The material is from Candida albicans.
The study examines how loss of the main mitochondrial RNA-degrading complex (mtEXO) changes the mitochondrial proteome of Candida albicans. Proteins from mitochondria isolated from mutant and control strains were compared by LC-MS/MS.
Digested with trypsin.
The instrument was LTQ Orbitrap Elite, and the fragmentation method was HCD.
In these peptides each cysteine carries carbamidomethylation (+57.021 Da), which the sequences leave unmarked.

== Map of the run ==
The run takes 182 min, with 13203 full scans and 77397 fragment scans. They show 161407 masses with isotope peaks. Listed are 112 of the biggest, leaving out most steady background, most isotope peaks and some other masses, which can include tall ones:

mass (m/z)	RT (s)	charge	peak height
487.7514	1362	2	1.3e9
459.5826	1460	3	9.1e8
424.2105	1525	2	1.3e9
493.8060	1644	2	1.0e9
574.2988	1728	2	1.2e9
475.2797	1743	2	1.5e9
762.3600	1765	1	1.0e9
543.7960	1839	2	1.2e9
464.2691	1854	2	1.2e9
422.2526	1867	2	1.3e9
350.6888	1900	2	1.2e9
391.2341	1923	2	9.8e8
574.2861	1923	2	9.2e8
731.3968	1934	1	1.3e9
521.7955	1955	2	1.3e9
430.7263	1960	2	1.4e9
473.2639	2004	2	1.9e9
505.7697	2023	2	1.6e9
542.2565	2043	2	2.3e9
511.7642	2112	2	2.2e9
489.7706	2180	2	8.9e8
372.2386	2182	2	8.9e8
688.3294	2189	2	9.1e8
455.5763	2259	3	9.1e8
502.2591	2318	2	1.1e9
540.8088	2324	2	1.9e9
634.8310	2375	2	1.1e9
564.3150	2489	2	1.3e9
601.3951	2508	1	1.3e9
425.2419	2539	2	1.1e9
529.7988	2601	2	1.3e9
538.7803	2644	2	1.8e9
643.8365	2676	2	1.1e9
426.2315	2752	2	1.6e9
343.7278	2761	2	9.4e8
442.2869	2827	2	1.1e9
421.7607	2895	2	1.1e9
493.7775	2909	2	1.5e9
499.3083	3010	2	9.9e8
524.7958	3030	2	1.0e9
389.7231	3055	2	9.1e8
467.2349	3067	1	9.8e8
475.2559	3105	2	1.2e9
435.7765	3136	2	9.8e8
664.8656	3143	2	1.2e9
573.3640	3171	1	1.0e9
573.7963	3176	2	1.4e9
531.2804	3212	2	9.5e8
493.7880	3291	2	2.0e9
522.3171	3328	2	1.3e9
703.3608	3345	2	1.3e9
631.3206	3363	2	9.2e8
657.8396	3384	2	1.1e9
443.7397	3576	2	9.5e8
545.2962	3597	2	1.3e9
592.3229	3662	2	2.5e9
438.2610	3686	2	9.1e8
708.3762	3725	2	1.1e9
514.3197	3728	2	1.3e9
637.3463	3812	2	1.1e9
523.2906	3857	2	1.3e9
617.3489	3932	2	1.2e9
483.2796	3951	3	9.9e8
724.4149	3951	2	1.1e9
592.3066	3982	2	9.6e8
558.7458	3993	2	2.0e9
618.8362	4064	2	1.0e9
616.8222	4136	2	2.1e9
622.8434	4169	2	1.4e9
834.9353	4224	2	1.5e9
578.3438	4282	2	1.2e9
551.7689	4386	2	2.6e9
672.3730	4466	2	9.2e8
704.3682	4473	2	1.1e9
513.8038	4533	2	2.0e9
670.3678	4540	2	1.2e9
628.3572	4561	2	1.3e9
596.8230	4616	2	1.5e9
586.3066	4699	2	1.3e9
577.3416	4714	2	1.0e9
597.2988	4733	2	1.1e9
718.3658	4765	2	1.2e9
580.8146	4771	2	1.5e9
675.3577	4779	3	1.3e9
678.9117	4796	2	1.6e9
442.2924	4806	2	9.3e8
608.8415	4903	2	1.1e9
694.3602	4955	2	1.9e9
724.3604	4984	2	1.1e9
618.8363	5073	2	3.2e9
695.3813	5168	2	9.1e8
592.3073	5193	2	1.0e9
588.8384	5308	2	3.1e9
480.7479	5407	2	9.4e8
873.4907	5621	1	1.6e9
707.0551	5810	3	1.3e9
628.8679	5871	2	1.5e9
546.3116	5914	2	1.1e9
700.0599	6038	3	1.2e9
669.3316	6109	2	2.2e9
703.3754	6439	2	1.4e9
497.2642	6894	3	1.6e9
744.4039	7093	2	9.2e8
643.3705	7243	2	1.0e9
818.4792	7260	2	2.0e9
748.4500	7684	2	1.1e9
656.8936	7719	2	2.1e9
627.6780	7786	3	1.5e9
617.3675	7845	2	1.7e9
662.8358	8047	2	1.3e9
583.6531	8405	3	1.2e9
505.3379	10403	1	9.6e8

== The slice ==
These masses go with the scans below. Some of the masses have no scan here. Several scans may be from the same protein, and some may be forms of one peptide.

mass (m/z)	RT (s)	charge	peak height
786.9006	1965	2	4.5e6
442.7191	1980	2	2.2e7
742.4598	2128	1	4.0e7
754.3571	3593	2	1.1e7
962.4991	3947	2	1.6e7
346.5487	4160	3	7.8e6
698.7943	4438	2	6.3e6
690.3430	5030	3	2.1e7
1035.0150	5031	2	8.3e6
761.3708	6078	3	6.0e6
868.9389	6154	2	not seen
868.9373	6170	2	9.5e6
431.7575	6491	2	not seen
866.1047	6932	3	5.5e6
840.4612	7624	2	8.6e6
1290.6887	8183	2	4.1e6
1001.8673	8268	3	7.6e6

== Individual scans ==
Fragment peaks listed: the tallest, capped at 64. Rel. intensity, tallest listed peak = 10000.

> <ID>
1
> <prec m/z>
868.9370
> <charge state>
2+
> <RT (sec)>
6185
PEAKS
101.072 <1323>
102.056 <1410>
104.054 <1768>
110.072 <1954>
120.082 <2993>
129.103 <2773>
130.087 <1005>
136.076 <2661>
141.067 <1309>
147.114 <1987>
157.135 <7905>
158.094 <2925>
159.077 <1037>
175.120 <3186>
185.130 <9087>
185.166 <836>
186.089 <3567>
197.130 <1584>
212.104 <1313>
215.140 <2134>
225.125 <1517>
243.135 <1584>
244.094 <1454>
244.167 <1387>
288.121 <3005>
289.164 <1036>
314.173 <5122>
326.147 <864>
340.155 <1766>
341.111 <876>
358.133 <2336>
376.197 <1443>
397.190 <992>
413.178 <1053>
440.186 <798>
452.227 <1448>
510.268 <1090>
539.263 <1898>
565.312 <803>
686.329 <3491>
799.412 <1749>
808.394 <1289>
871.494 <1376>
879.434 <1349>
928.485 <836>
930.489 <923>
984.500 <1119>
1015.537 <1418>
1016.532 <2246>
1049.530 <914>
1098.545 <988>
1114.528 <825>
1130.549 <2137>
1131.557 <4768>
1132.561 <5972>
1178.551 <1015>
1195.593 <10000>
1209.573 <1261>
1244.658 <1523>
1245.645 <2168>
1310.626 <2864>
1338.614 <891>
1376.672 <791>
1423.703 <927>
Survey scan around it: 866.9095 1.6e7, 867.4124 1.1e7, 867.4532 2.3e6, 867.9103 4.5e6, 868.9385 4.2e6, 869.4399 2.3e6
Identified fragments: 102.056 is Imm-E; 120.082 is Imm-F; 136.076 is Imm-Y; 157.135 is a(2); 158.094 is y(1)-NH3; 175.120 is y(1); 185.130 is b(2); 186.089 is internal-NA; 212.104 is internal-PN; 215.140 is internal-IE-CO; 225.125 is internal-IE-H2O; 243.135 is internal-IE; 289.164 is y(2); 314.173 is b(3); 326.147 is internal-PNN; 376.197 is y(3); 510.268 is internal-PNNAI; 539.263 is y(4); 686.329 is y(5); 799.412 is y(6); 984.500 is y(8); 1098.545 is y(9); 1195.593 is y(10); 1310.626 is y(11); 1423.703 is y(12)
Best candidate: AIEIDPNNAIFYSNR, probability 0.99
Protein: Serine/threonine-protein phosphatase (PPT1, A0A1D8PJ89)

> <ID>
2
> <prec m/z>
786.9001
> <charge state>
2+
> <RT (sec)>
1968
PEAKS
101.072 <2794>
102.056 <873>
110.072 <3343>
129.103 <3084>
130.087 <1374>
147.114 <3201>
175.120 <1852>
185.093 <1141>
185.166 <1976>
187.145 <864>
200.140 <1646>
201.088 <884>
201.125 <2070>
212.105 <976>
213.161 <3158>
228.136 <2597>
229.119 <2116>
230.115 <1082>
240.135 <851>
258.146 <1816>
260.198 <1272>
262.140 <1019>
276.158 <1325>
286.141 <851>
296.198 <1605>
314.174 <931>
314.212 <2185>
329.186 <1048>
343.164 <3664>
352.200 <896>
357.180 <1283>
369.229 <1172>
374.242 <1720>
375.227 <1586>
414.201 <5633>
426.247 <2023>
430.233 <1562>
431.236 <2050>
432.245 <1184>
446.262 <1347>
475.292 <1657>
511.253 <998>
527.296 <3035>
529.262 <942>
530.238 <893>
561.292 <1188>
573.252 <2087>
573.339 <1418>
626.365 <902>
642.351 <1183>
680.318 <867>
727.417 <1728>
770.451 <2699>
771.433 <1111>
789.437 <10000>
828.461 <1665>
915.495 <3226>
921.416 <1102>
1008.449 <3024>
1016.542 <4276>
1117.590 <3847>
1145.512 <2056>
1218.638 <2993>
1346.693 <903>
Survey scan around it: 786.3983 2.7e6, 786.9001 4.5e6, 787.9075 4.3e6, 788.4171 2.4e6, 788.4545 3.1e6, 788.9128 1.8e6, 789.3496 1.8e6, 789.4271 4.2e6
Identified fragments: 101.072 is Imm-Q; 102.056 is Imm-E; 110.072 is Imm-H; 129.103 is y(1)-H2O; 130.087 is y(1)-NH3; 147.114 is y(1); 185.166 is a(2); 213.161 is b(2); 258.146 is y(2)-H2O; 276.158 is y(2); 286.141 is internal-GVE; 296.198 is b(3)-H2O; 314.212 is b(3); 352.200 is internal-TLH; 375.227 is y(3); 414.201 is internal-QGVE; 432.245 is y(4); 573.252 is y(10)(2+); 680.318 is y(12)(2+); 921.416 is y(8); 1008.449 is y(9); 1145.512 is y(10)
Best candidate: VLTLHSSCNQGVEK as its M+1 isotope, probability 0.99
Protein: Phosphoenolpyruvate carboxykinase (ATP) (PCK1, A0A1D8PRM7)

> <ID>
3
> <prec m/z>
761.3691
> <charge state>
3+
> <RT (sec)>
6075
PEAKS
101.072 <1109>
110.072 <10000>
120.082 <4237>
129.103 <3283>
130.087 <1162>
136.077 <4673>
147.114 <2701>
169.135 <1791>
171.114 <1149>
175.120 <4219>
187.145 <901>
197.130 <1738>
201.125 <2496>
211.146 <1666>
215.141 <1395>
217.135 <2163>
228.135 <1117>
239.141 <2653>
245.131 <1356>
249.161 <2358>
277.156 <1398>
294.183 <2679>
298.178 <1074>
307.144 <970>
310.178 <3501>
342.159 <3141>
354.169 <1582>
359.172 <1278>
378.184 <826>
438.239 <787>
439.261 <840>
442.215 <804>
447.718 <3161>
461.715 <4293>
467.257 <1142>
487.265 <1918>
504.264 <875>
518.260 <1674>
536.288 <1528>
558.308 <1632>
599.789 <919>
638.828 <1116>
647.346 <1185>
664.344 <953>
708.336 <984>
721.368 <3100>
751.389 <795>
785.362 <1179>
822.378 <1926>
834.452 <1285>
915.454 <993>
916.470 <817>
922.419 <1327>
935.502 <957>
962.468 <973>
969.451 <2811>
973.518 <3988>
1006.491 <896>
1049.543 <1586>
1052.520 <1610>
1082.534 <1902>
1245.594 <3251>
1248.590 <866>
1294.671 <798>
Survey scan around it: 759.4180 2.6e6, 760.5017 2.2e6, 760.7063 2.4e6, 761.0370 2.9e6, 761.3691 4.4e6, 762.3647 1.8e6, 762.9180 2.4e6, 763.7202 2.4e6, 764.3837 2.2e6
Identified fragments: 101.072 is Imm-Q; 110.072 is Imm-H; 120.082 is Imm-F; 136.077 is Imm-Y; 175.120 is y(1); 342.159 is b(3); 461.715 is b(8)(2+); 518.260 is b(9)(2+); 536.288 is y(4); 599.789 is b(10)(2+); 708.336 is y(6); 785.362 is b(7); 822.378 is y(7); 922.419 is b(8); 969.451 is y(8); 1082.534 is y(9); 1245.594 is y(10)
Best candidate: FGHVTQDHIYLFNGDFVDR as its M+2 isotope, probability 0.99
Protein: Serine/threonine-protein phosphatase (PPT1, A0A1D8PJ89)

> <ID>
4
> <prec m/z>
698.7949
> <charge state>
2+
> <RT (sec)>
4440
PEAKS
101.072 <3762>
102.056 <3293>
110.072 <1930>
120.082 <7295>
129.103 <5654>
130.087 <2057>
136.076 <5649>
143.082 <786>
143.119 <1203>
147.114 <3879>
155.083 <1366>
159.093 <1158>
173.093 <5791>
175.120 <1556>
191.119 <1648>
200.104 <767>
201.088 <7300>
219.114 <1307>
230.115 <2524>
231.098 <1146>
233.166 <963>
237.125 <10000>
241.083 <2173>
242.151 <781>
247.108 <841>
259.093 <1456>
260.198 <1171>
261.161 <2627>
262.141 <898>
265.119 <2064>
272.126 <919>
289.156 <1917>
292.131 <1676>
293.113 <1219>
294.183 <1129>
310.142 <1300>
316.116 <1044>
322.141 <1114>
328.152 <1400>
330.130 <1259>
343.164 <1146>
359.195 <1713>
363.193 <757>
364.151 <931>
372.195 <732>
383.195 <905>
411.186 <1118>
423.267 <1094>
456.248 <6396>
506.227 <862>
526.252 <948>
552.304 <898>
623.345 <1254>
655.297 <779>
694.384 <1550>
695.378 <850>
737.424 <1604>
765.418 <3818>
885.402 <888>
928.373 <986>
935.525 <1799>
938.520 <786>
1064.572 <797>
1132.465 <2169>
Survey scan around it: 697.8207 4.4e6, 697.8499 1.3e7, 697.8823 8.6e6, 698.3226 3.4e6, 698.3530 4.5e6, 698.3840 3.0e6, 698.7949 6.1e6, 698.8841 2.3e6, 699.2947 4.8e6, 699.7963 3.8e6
Identified fragments: 102.056 is Imm-E; 120.082 is Imm-F; 129.103 is y(1)-H2O; 130.087 is y(1)-NH3; 136.076 is Imm-Y; 147.114 is y(1); 237.125 is a(2); 247.108 is b(2)-H2O; 265.119 is b(2); 294.183 is y(2); 322.141 is b(3); 364.151 is internal-FTD; 928.373 is y(7); 1132.465 is y(9)
Best candidate: TYGFTDECEFK, probability 0.99
Protein: Serine/threonine-protein phosphatase (PPT1, A0A1D8PJ89)
Another precursor seems to contribute: AEEEGIAAAEYIK/2 at m/z 697.35, with 201.088 is b(2); 260.198 is y(2); 330.130 is b(3); 552.304 is y(4); 623.345 is y(5); 694.384 is y(6); 765.418 is y(7); 935.525 is y(9); 1064.572 is y(10)

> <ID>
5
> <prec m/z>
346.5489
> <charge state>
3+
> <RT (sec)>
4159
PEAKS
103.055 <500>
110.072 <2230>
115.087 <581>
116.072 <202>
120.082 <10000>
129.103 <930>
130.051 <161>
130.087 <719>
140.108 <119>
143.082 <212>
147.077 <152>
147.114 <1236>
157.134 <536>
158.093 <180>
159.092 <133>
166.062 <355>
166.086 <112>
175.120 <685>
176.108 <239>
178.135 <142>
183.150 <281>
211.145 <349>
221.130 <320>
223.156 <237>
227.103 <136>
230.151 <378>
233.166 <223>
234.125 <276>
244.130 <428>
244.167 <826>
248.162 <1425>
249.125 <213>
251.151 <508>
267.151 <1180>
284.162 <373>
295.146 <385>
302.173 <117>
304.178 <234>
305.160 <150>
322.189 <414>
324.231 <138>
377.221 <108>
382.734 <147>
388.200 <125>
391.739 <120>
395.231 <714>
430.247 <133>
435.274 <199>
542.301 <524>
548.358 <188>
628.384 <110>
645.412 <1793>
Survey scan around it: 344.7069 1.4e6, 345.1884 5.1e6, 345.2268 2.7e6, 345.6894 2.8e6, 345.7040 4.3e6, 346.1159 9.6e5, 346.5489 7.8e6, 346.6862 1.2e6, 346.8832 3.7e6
Identified fragments: 110.072 is Imm-H; 115.087 is a(2); 120.082 is Imm-F; 143.082 is b(2); 158.093 is y(1)-NH3; 175.120 is y(1); 183.150 is internal-PL-CO; 211.145 is internal-PL; 223.156 is internal-LH-CO; 251.151 is internal-LH; 304.178 is y(2)-H2O; 305.160 is y(2)-NH3; 322.189 is y(2); 324.231 is internal-PLL; 391.739 is y(6)(2+); 435.274 is y(3); 548.358 is y(4); 628.384 is y(5)-NH3; 645.412 is y(5)
Best candidate: AALHPLLFR, probability 0.99
Protein: DNA helicase (FUN30, A0A1D8PTJ0)

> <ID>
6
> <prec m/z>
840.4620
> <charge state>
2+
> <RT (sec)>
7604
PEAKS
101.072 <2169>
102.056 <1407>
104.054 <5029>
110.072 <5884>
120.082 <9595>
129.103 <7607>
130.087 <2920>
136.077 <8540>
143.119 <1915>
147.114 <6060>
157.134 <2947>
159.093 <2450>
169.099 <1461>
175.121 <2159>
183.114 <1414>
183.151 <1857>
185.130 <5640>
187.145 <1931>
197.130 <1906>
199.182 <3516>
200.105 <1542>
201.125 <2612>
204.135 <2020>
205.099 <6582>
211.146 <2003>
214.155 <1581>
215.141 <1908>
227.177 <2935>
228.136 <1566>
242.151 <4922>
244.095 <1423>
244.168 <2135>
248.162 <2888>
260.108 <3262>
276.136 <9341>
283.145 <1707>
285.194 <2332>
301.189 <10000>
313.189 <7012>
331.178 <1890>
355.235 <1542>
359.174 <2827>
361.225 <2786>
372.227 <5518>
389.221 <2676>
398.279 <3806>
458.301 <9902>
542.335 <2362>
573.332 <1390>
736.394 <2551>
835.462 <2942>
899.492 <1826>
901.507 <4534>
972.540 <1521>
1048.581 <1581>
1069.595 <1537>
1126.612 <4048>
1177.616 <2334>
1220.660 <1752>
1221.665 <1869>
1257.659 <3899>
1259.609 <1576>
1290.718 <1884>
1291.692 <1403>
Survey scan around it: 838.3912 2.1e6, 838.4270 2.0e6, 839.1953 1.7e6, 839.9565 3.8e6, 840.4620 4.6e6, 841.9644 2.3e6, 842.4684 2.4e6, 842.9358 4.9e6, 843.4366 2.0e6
Identified fragments: 102.056 is Imm-E; 120.082 is Imm-F; 129.103 is y(1)-H2O; 130.087 is y(1)-NH3; 136.077 is Imm-Y; 147.114 is y(1); 205.099 is b(2); 242.151 is internal-GAI; 248.162 is y(2); 276.136 is b(3); 313.189 is internal-NVV; 355.235 is internal-GAIL; 361.225 is a(4); 389.221 is b(4); 458.301 is y(4); 573.332 is y(5); 736.394 is y(6); 835.462 is y(7); 1048.581 is y(9); 1177.616 is y(10)
Best candidate: FGAILENVVYDPITK as its M+1 isotope, probability 0.99
Protein: Phosphoenolpyruvate carboxykinase (ATP) (PCK1, A0A1D8PRM7)

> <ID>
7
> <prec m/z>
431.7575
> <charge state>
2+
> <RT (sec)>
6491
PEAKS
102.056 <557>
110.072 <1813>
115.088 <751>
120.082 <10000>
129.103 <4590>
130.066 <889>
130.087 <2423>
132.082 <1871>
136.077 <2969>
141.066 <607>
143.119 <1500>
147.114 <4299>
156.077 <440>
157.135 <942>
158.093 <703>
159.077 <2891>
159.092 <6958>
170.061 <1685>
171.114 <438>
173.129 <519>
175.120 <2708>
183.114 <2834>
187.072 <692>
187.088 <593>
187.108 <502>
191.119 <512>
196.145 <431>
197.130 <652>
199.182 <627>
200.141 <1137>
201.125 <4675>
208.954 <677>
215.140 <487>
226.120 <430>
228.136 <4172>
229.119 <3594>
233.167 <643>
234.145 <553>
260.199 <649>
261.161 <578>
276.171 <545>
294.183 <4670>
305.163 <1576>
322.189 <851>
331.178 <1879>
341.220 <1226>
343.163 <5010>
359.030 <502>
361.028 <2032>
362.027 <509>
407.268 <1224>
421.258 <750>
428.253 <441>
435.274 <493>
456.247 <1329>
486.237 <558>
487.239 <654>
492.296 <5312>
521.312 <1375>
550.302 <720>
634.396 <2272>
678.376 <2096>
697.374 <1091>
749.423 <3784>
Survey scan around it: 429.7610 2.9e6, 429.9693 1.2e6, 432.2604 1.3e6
Identified fragments: 120.082 is Imm-F; 129.103 is y(1)-H2O; 130.087 is y(1)-NH3; 147.114 is y(1); 201.125 is a(2); 229.119 is b(2); 261.161 is y(4)(2+); 276.171 is y(2)-H2O; 294.183 is y(2); 341.220 is internal-LNI; 343.163 is internal-DLN; 407.268 is y(3); 428.253 is a(4); 456.247 is b(4); 521.312 is y(4); 634.396 is y(5); 749.423 is y(6)
Best candidate: LDLNIFK, probability 0.90

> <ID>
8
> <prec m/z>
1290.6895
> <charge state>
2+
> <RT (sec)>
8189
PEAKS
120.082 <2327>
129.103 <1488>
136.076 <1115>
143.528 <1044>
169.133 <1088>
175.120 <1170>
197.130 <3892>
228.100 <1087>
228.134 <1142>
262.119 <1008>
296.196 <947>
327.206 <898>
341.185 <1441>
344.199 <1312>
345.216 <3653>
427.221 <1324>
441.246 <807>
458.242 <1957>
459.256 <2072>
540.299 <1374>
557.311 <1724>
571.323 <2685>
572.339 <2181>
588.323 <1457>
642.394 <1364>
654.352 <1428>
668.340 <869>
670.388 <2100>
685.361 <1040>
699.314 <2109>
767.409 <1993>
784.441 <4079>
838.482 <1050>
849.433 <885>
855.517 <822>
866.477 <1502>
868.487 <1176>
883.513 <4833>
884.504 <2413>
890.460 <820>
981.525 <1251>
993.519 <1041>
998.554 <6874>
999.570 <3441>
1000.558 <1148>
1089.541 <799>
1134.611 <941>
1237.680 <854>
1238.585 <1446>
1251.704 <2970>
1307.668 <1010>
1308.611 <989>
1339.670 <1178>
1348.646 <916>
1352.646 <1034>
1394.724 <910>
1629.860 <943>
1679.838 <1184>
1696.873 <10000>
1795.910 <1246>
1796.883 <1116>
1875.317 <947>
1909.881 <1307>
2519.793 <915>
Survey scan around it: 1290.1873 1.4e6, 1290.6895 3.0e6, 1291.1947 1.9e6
Identified fragments: 120.082 is Imm-F; 129.103 is y(1)-H2O; 169.133 is a(2); 197.130 is b(2); 228.134 is internal-NL; 262.119 is internal-FN; 296.196 is b(3); 327.206 is y(3)-H2O; 341.185 is internal-GVPS; 344.199 is internal-PVF; 345.216 is y(3); 427.221 is internal-PSEI; 441.246 is y(4)-H2O; 458.242 is internal-PVFN; 459.256 is y(4); 557.311 is b(5); 571.323 is internal-PVFNL; 572.339 is y(5); 654.352 is internal-PSEILN; 670.388 is b(6); 767.409 is b(7)-NH3; 784.441 is b(7); 855.517 is a(8); 866.477 is b(8)-NH3; 883.513 is b(8); 981.525 is y(9)-NH3; 998.554 is y(9); 1251.704 is y(12); 1394.724 is y(13)-NH3; 1679.838 is y(16)-NH3; 1696.873 is y(16); 1795.910 is y(17)
Best candidate: VPVFNLNVPTSCPGVPSEILNPTK as its M+1 isotope, probability 0.90
Protein: Phosphoenolpyruvate carboxykinase (ATP) (PCK1, A0A1D8PRM7)

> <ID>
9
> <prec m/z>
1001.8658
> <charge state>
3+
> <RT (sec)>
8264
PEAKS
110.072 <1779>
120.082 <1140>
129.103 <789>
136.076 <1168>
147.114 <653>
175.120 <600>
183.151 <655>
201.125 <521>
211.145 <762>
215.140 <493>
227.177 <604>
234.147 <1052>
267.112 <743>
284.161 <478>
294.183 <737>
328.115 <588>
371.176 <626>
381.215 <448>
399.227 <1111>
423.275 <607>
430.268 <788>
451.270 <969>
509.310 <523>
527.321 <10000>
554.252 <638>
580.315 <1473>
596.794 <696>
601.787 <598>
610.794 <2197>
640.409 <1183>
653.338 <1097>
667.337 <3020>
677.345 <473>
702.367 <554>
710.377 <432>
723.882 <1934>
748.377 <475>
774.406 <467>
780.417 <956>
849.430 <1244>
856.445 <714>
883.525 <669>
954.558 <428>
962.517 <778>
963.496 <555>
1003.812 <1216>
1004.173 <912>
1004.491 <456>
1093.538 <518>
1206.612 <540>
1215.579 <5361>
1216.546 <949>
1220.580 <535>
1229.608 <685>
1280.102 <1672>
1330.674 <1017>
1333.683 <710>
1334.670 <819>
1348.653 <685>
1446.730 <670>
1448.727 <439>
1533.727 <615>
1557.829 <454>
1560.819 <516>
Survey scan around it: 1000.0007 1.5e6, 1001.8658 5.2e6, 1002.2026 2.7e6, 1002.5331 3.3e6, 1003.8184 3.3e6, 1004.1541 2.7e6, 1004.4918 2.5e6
Identified fragments: 110.072 is Imm-H; 129.103 is y(1)-H2O; 147.114 is y(1); 183.151 is a(2); 211.145 is b(2); 215.140 is internal-LT; 227.177 is internal-II; 234.147 is y(2); 284.161 is internal-PVS; 294.183 is internal-PPV; 371.176 is b(3); 381.215 is internal-PPVS; 430.268 is y(4); 509.310 is y(5)-H2O; 527.321 is y(5); 601.787 is b(11)-H2O(2+); 610.794 is b(11)(2+); 640.409 is y(6); 667.337 is b(12)(2+); 723.882 is b(13)(2+); 780.417 is b(14)(2+); 883.525 is y(9); 954.558 is y(10); 1220.580 is b(11); 1229.608 is y(12); 1330.674 is y(13); 1333.683 is b(12); 1446.730 is b(13)
Best candidate: IPCLADTHPTNIILLTCDASGVLPPVSK as its M+1 isotope, probability 0.99
Protein: Phosphoenolpyruvate carboxykinase (ATP) (PCK1, A0A1D8PRM7)

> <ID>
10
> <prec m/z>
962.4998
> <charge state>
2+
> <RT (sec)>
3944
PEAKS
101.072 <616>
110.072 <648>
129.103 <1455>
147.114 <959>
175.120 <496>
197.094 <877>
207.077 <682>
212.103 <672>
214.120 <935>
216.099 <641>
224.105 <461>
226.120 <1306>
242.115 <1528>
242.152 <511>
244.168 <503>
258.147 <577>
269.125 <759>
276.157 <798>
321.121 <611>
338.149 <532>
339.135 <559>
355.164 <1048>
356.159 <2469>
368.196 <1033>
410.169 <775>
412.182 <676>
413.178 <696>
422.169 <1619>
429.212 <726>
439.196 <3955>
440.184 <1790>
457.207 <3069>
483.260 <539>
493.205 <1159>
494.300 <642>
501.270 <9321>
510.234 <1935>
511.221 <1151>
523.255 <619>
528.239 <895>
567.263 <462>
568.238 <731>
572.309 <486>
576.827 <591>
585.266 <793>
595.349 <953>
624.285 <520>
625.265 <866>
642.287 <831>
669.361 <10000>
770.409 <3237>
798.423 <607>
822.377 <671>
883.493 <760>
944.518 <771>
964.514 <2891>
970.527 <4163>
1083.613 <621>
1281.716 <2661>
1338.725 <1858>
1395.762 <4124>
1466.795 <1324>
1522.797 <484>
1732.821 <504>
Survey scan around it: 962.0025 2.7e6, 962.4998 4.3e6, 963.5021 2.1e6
Identified fragments: 110.072 is Imm-H; 129.103 is y(1)-H2O; 147.114 is y(1); 595.349 is y(5); 770.409 is y(15)-NH3(2+); 970.527 is y(9); 1083.613 is y(10)
Best candidate: APPTAVESSINFGGHPTIK as its M+1 isotope, probability 0.30 or APPTAVESSIN[Deamidated]FGGHPTIK, probability 0.05
The extra dalton could be deamidation or an isotope peak.
Protein: Phosphoenolpyruvate carboxykinase (ATP) (PCK1, A0A1D8PRM7), if the peptide is right

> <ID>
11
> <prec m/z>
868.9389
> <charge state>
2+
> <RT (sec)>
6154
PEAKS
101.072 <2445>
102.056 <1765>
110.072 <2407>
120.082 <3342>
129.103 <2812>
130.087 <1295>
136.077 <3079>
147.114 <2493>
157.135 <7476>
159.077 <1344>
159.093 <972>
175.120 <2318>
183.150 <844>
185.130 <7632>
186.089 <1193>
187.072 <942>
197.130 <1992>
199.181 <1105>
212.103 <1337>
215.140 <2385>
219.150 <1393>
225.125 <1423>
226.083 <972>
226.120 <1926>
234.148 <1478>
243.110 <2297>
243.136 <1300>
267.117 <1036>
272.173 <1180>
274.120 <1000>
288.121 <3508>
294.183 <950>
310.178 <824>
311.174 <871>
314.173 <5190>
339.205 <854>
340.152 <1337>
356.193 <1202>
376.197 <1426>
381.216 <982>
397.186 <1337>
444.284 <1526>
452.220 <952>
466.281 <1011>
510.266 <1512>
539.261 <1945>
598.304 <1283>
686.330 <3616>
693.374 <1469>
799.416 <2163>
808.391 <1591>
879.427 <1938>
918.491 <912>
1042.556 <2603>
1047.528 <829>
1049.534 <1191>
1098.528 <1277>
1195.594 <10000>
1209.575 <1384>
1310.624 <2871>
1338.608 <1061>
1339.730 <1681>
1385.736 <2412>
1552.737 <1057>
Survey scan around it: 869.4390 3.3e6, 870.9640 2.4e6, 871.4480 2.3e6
The same precursor as scan 1. The peaks in common include that scan's b(3), y(1), y(3), y(4), y(5), y(6), y(10) and y(11).
Identified fragments: 102.056 is Imm-E; 120.082 is Imm-F; 136.077 is Imm-Y; 157.135 is a(2); 175.120 is y(1); 185.130 is b(2); 186.089 is internal-NA; 212.103 is internal-PN; 215.140 is internal-IE-CO; 225.125 is internal-IE-H2O; 243.136 is internal-IE; 314.173 is b(3); 376.197 is y(3); 397.186 is internal-PNNA; 539.261 is y(4); 598.304 is y(10)(2+); 686.330 is y(5); 799.416 is y(6); 1195.594 is y(10); 1310.624 is y(11); 1552.737 is y(13)
Best candidate: AIEIDPNNAIFYSNR, probability 0.99
Protein: Serine/threonine-protein phosphatase (PPT1, A0A1D8PJ89)

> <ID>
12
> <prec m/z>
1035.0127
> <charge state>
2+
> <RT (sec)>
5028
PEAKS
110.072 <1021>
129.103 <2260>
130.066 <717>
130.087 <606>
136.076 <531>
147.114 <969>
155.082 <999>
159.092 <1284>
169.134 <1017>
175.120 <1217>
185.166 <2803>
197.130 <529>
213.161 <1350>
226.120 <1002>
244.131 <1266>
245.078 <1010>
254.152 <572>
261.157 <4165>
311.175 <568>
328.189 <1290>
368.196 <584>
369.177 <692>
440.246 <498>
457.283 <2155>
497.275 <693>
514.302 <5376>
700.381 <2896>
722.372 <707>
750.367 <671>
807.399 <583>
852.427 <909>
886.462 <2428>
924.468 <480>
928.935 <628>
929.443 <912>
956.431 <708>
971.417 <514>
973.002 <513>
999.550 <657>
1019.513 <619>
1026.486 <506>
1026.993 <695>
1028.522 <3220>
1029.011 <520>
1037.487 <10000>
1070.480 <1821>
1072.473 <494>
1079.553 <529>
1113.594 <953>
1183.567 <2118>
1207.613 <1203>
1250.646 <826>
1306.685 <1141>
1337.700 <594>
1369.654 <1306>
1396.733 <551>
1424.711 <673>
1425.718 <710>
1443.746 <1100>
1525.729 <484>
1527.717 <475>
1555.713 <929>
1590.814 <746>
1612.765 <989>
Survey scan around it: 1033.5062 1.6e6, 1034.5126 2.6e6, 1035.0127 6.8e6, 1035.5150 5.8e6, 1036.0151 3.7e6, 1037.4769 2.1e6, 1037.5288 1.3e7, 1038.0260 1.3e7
Identified fragments: 110.072 is Imm-H; 129.103 is y(1)-H2O; 130.087 is y(1)-NH3; 147.114 is y(1); 155.082 is internal-GP; 159.092 is Imm-W; 169.134 is internal-PV-CO; 185.166 is a(2); 197.130 is internal-PV; 213.161 is b(2); 244.131 is y(2)-NH3; 245.078 is internal-DE; 254.152 is internal-GPV; 261.157 is y(2); 311.175 is internal-PVN; 328.189 is b(3); 368.196 is internal-GPVN; 440.246 is y(4)-NH3; 457.283 is y(4); 497.275 is y(5)-NH3; 514.302 is y(5); 700.381 is y(6); 886.462 is y(7); 928.935 is y(16)(2+); 929.443 is y(16)(2+) isotope; 956.431 is b(9); 999.550 is y(8); 1026.486 is precursor-NH3(2+); 1026.993 is precursor-NH3(2+) isotope; 1070.480 is b(10); 1113.594 is y(9); 1183.567 is b(11); 1250.646 is y(10); 1337.700 is y(11); 1369.654 is b(12); 1424.711 is y(12); 1425.718 is y(12) isotope; 1555.713 is b(13); 1612.765 is b(14)
Best candidate: IVDESTSSHNIWWGPVNK, probability 0.99
Protein: Phosphoenolpyruvate carboxykinase (ATP) (PCK1, A0A1D8PRM7)

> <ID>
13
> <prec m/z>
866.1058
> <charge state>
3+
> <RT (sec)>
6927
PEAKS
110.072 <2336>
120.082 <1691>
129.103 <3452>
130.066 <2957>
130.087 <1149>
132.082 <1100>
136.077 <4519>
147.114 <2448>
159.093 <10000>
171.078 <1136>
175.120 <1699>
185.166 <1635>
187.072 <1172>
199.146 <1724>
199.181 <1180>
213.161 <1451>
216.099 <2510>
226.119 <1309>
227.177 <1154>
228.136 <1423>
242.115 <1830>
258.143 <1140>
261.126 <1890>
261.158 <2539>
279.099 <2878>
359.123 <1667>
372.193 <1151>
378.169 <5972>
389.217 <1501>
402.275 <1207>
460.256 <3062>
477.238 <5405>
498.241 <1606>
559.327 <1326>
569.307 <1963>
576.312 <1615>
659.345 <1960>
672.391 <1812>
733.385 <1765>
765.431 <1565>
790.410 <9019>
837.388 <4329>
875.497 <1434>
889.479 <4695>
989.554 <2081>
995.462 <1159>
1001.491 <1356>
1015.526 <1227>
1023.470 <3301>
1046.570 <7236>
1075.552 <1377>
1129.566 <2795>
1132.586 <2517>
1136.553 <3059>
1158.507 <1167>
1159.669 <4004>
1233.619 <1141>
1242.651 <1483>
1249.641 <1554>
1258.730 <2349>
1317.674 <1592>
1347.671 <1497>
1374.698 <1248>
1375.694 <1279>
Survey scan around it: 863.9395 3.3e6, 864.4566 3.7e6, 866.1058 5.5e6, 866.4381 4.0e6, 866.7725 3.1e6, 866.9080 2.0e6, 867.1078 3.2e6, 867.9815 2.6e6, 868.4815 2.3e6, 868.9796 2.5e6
Identified fragments: 110.072 is Imm-H; 129.103 is y(1)-H2O; 130.087 is y(1)-NH3; 147.114 is y(1); 159.093 is Imm-W; 261.158 is y(3); 372.193 is y(4)-NH3; 389.217 is y(4); 460.256 is y(5); 559.327 is y(6); 733.385 is y(8); 790.410 is y(9); 837.388 is b(8); 889.479 is y(10); 1023.470 is b(9); 1075.552 is y(11); 1132.586 is y(12); 1136.553 is b(10); 1233.619 is y(13); 1249.641 is b(11); 1347.671 is y(14)
Best candidate: ISEHNANAWLLNTGWVGSSVAQGGK, probability 0.99
Protein: Phosphoenolpyruvate carboxykinase (ATP) (PCK1, A0A1D8PRM7)

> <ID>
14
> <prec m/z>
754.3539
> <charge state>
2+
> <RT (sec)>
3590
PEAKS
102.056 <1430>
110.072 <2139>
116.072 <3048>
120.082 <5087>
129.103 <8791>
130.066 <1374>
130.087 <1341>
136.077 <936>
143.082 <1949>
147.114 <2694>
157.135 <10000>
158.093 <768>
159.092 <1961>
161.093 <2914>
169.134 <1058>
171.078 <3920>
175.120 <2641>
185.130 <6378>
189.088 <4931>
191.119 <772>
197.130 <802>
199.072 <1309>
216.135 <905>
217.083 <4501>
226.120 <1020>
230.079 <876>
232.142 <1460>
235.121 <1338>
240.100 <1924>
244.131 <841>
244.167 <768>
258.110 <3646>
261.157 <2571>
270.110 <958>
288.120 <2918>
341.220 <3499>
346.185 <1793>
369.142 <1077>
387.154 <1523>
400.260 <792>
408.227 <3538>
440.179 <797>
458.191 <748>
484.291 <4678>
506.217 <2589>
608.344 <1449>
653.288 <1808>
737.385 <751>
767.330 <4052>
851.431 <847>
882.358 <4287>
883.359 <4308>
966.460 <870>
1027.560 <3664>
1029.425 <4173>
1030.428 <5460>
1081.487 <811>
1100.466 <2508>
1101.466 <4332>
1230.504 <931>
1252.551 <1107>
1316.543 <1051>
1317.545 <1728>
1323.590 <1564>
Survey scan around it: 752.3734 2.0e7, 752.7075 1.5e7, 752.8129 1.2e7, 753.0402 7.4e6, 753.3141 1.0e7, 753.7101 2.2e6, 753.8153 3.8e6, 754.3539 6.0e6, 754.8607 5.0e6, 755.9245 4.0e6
Identified fragments: 102.056 is Imm-E; 120.082 is Imm-F; 129.103 is y(1)-H2O; 130.087 is y(1)-NH3; 147.114 is y(1); 157.135 is a(2); 185.130 is b(2); 244.131 is y(2)-NH3; 261.157 is y(2); 408.227 is y(3); 608.344 is y(5); 653.288 is y(12)-H2O(2+); 737.385 is y(6); 851.431 is y(7); 882.358 is b(9)-H2O; 883.359 is b(9)-H2O isotope; 966.460 is y(8); 1081.487 is y(9); 1252.551 is y(11); 1323.590 is y(12)
Best candidate: AIAGNDDNESIFNK, probability 0.90
Protein: Serine/threonine-protein phosphatase (PPT1, A0A1D8PJ89)

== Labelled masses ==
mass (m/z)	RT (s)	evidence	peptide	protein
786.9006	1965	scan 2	VLTLHSSCNQGVEK as its M+1 isotope	PCK1
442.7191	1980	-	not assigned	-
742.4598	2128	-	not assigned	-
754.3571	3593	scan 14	AIAGNDDNESIFNK	PPT1
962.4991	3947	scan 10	APPTAVESSINFGGHPTIK as its M+1 isotope (only a guess)	PCK1, if the peptide is right
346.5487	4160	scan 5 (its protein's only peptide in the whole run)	AALHPLLFR	FUN30 (rests on one peptide)
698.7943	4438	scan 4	TYGFTDECEFK	PPT1
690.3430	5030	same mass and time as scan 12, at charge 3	IVDESTSSHNIWWGPVNK	PCK1
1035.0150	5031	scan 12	IVDESTSSHNIWWGPVNK	PCK1
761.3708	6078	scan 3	FGHVTQDHIYLFNGDFVDR as its M+2 isotope	PPT1
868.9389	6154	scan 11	AIEIDPNNAIFYSNR	PPT1
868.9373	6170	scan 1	AIEIDPNNAIFYSNR	PPT1
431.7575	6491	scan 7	LDLNIFK	-
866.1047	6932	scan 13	ISEHNANAWLLNTGWVGSSVAQGGK	PCK1
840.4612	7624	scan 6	FGAILENVVYDPITK as its M+1 isotope	PCK1
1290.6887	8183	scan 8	VPVFNLNVPTSCPGVPSEILNPTK as its M+1 isotope	PCK1
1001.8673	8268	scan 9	IPCLADTHPTNIILLTCDASGVLPPVSK as its M+1 isotope	PCK1

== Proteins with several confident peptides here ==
- Scans 1, 3, 4, 11 and 14: 4 peptides of Serine/threonine-protein phosphatase (PPT1, A0A1D8PJ89). These scans cover residues 33-47, 130-143, 298-316 and 353-363 of its 563 residues.
- Scans 2, 6, 8, 9, 12 and 13: 6 peptides of Phosphoenolpyruvate carboxykinase (ATP) (PCK1, A0A1D8PRM7). These scans cover residues 82-99, 234-247, 313-327, 354-381, 437-461 and 488-511 of its 553 residues. Scan 10 may belong here too.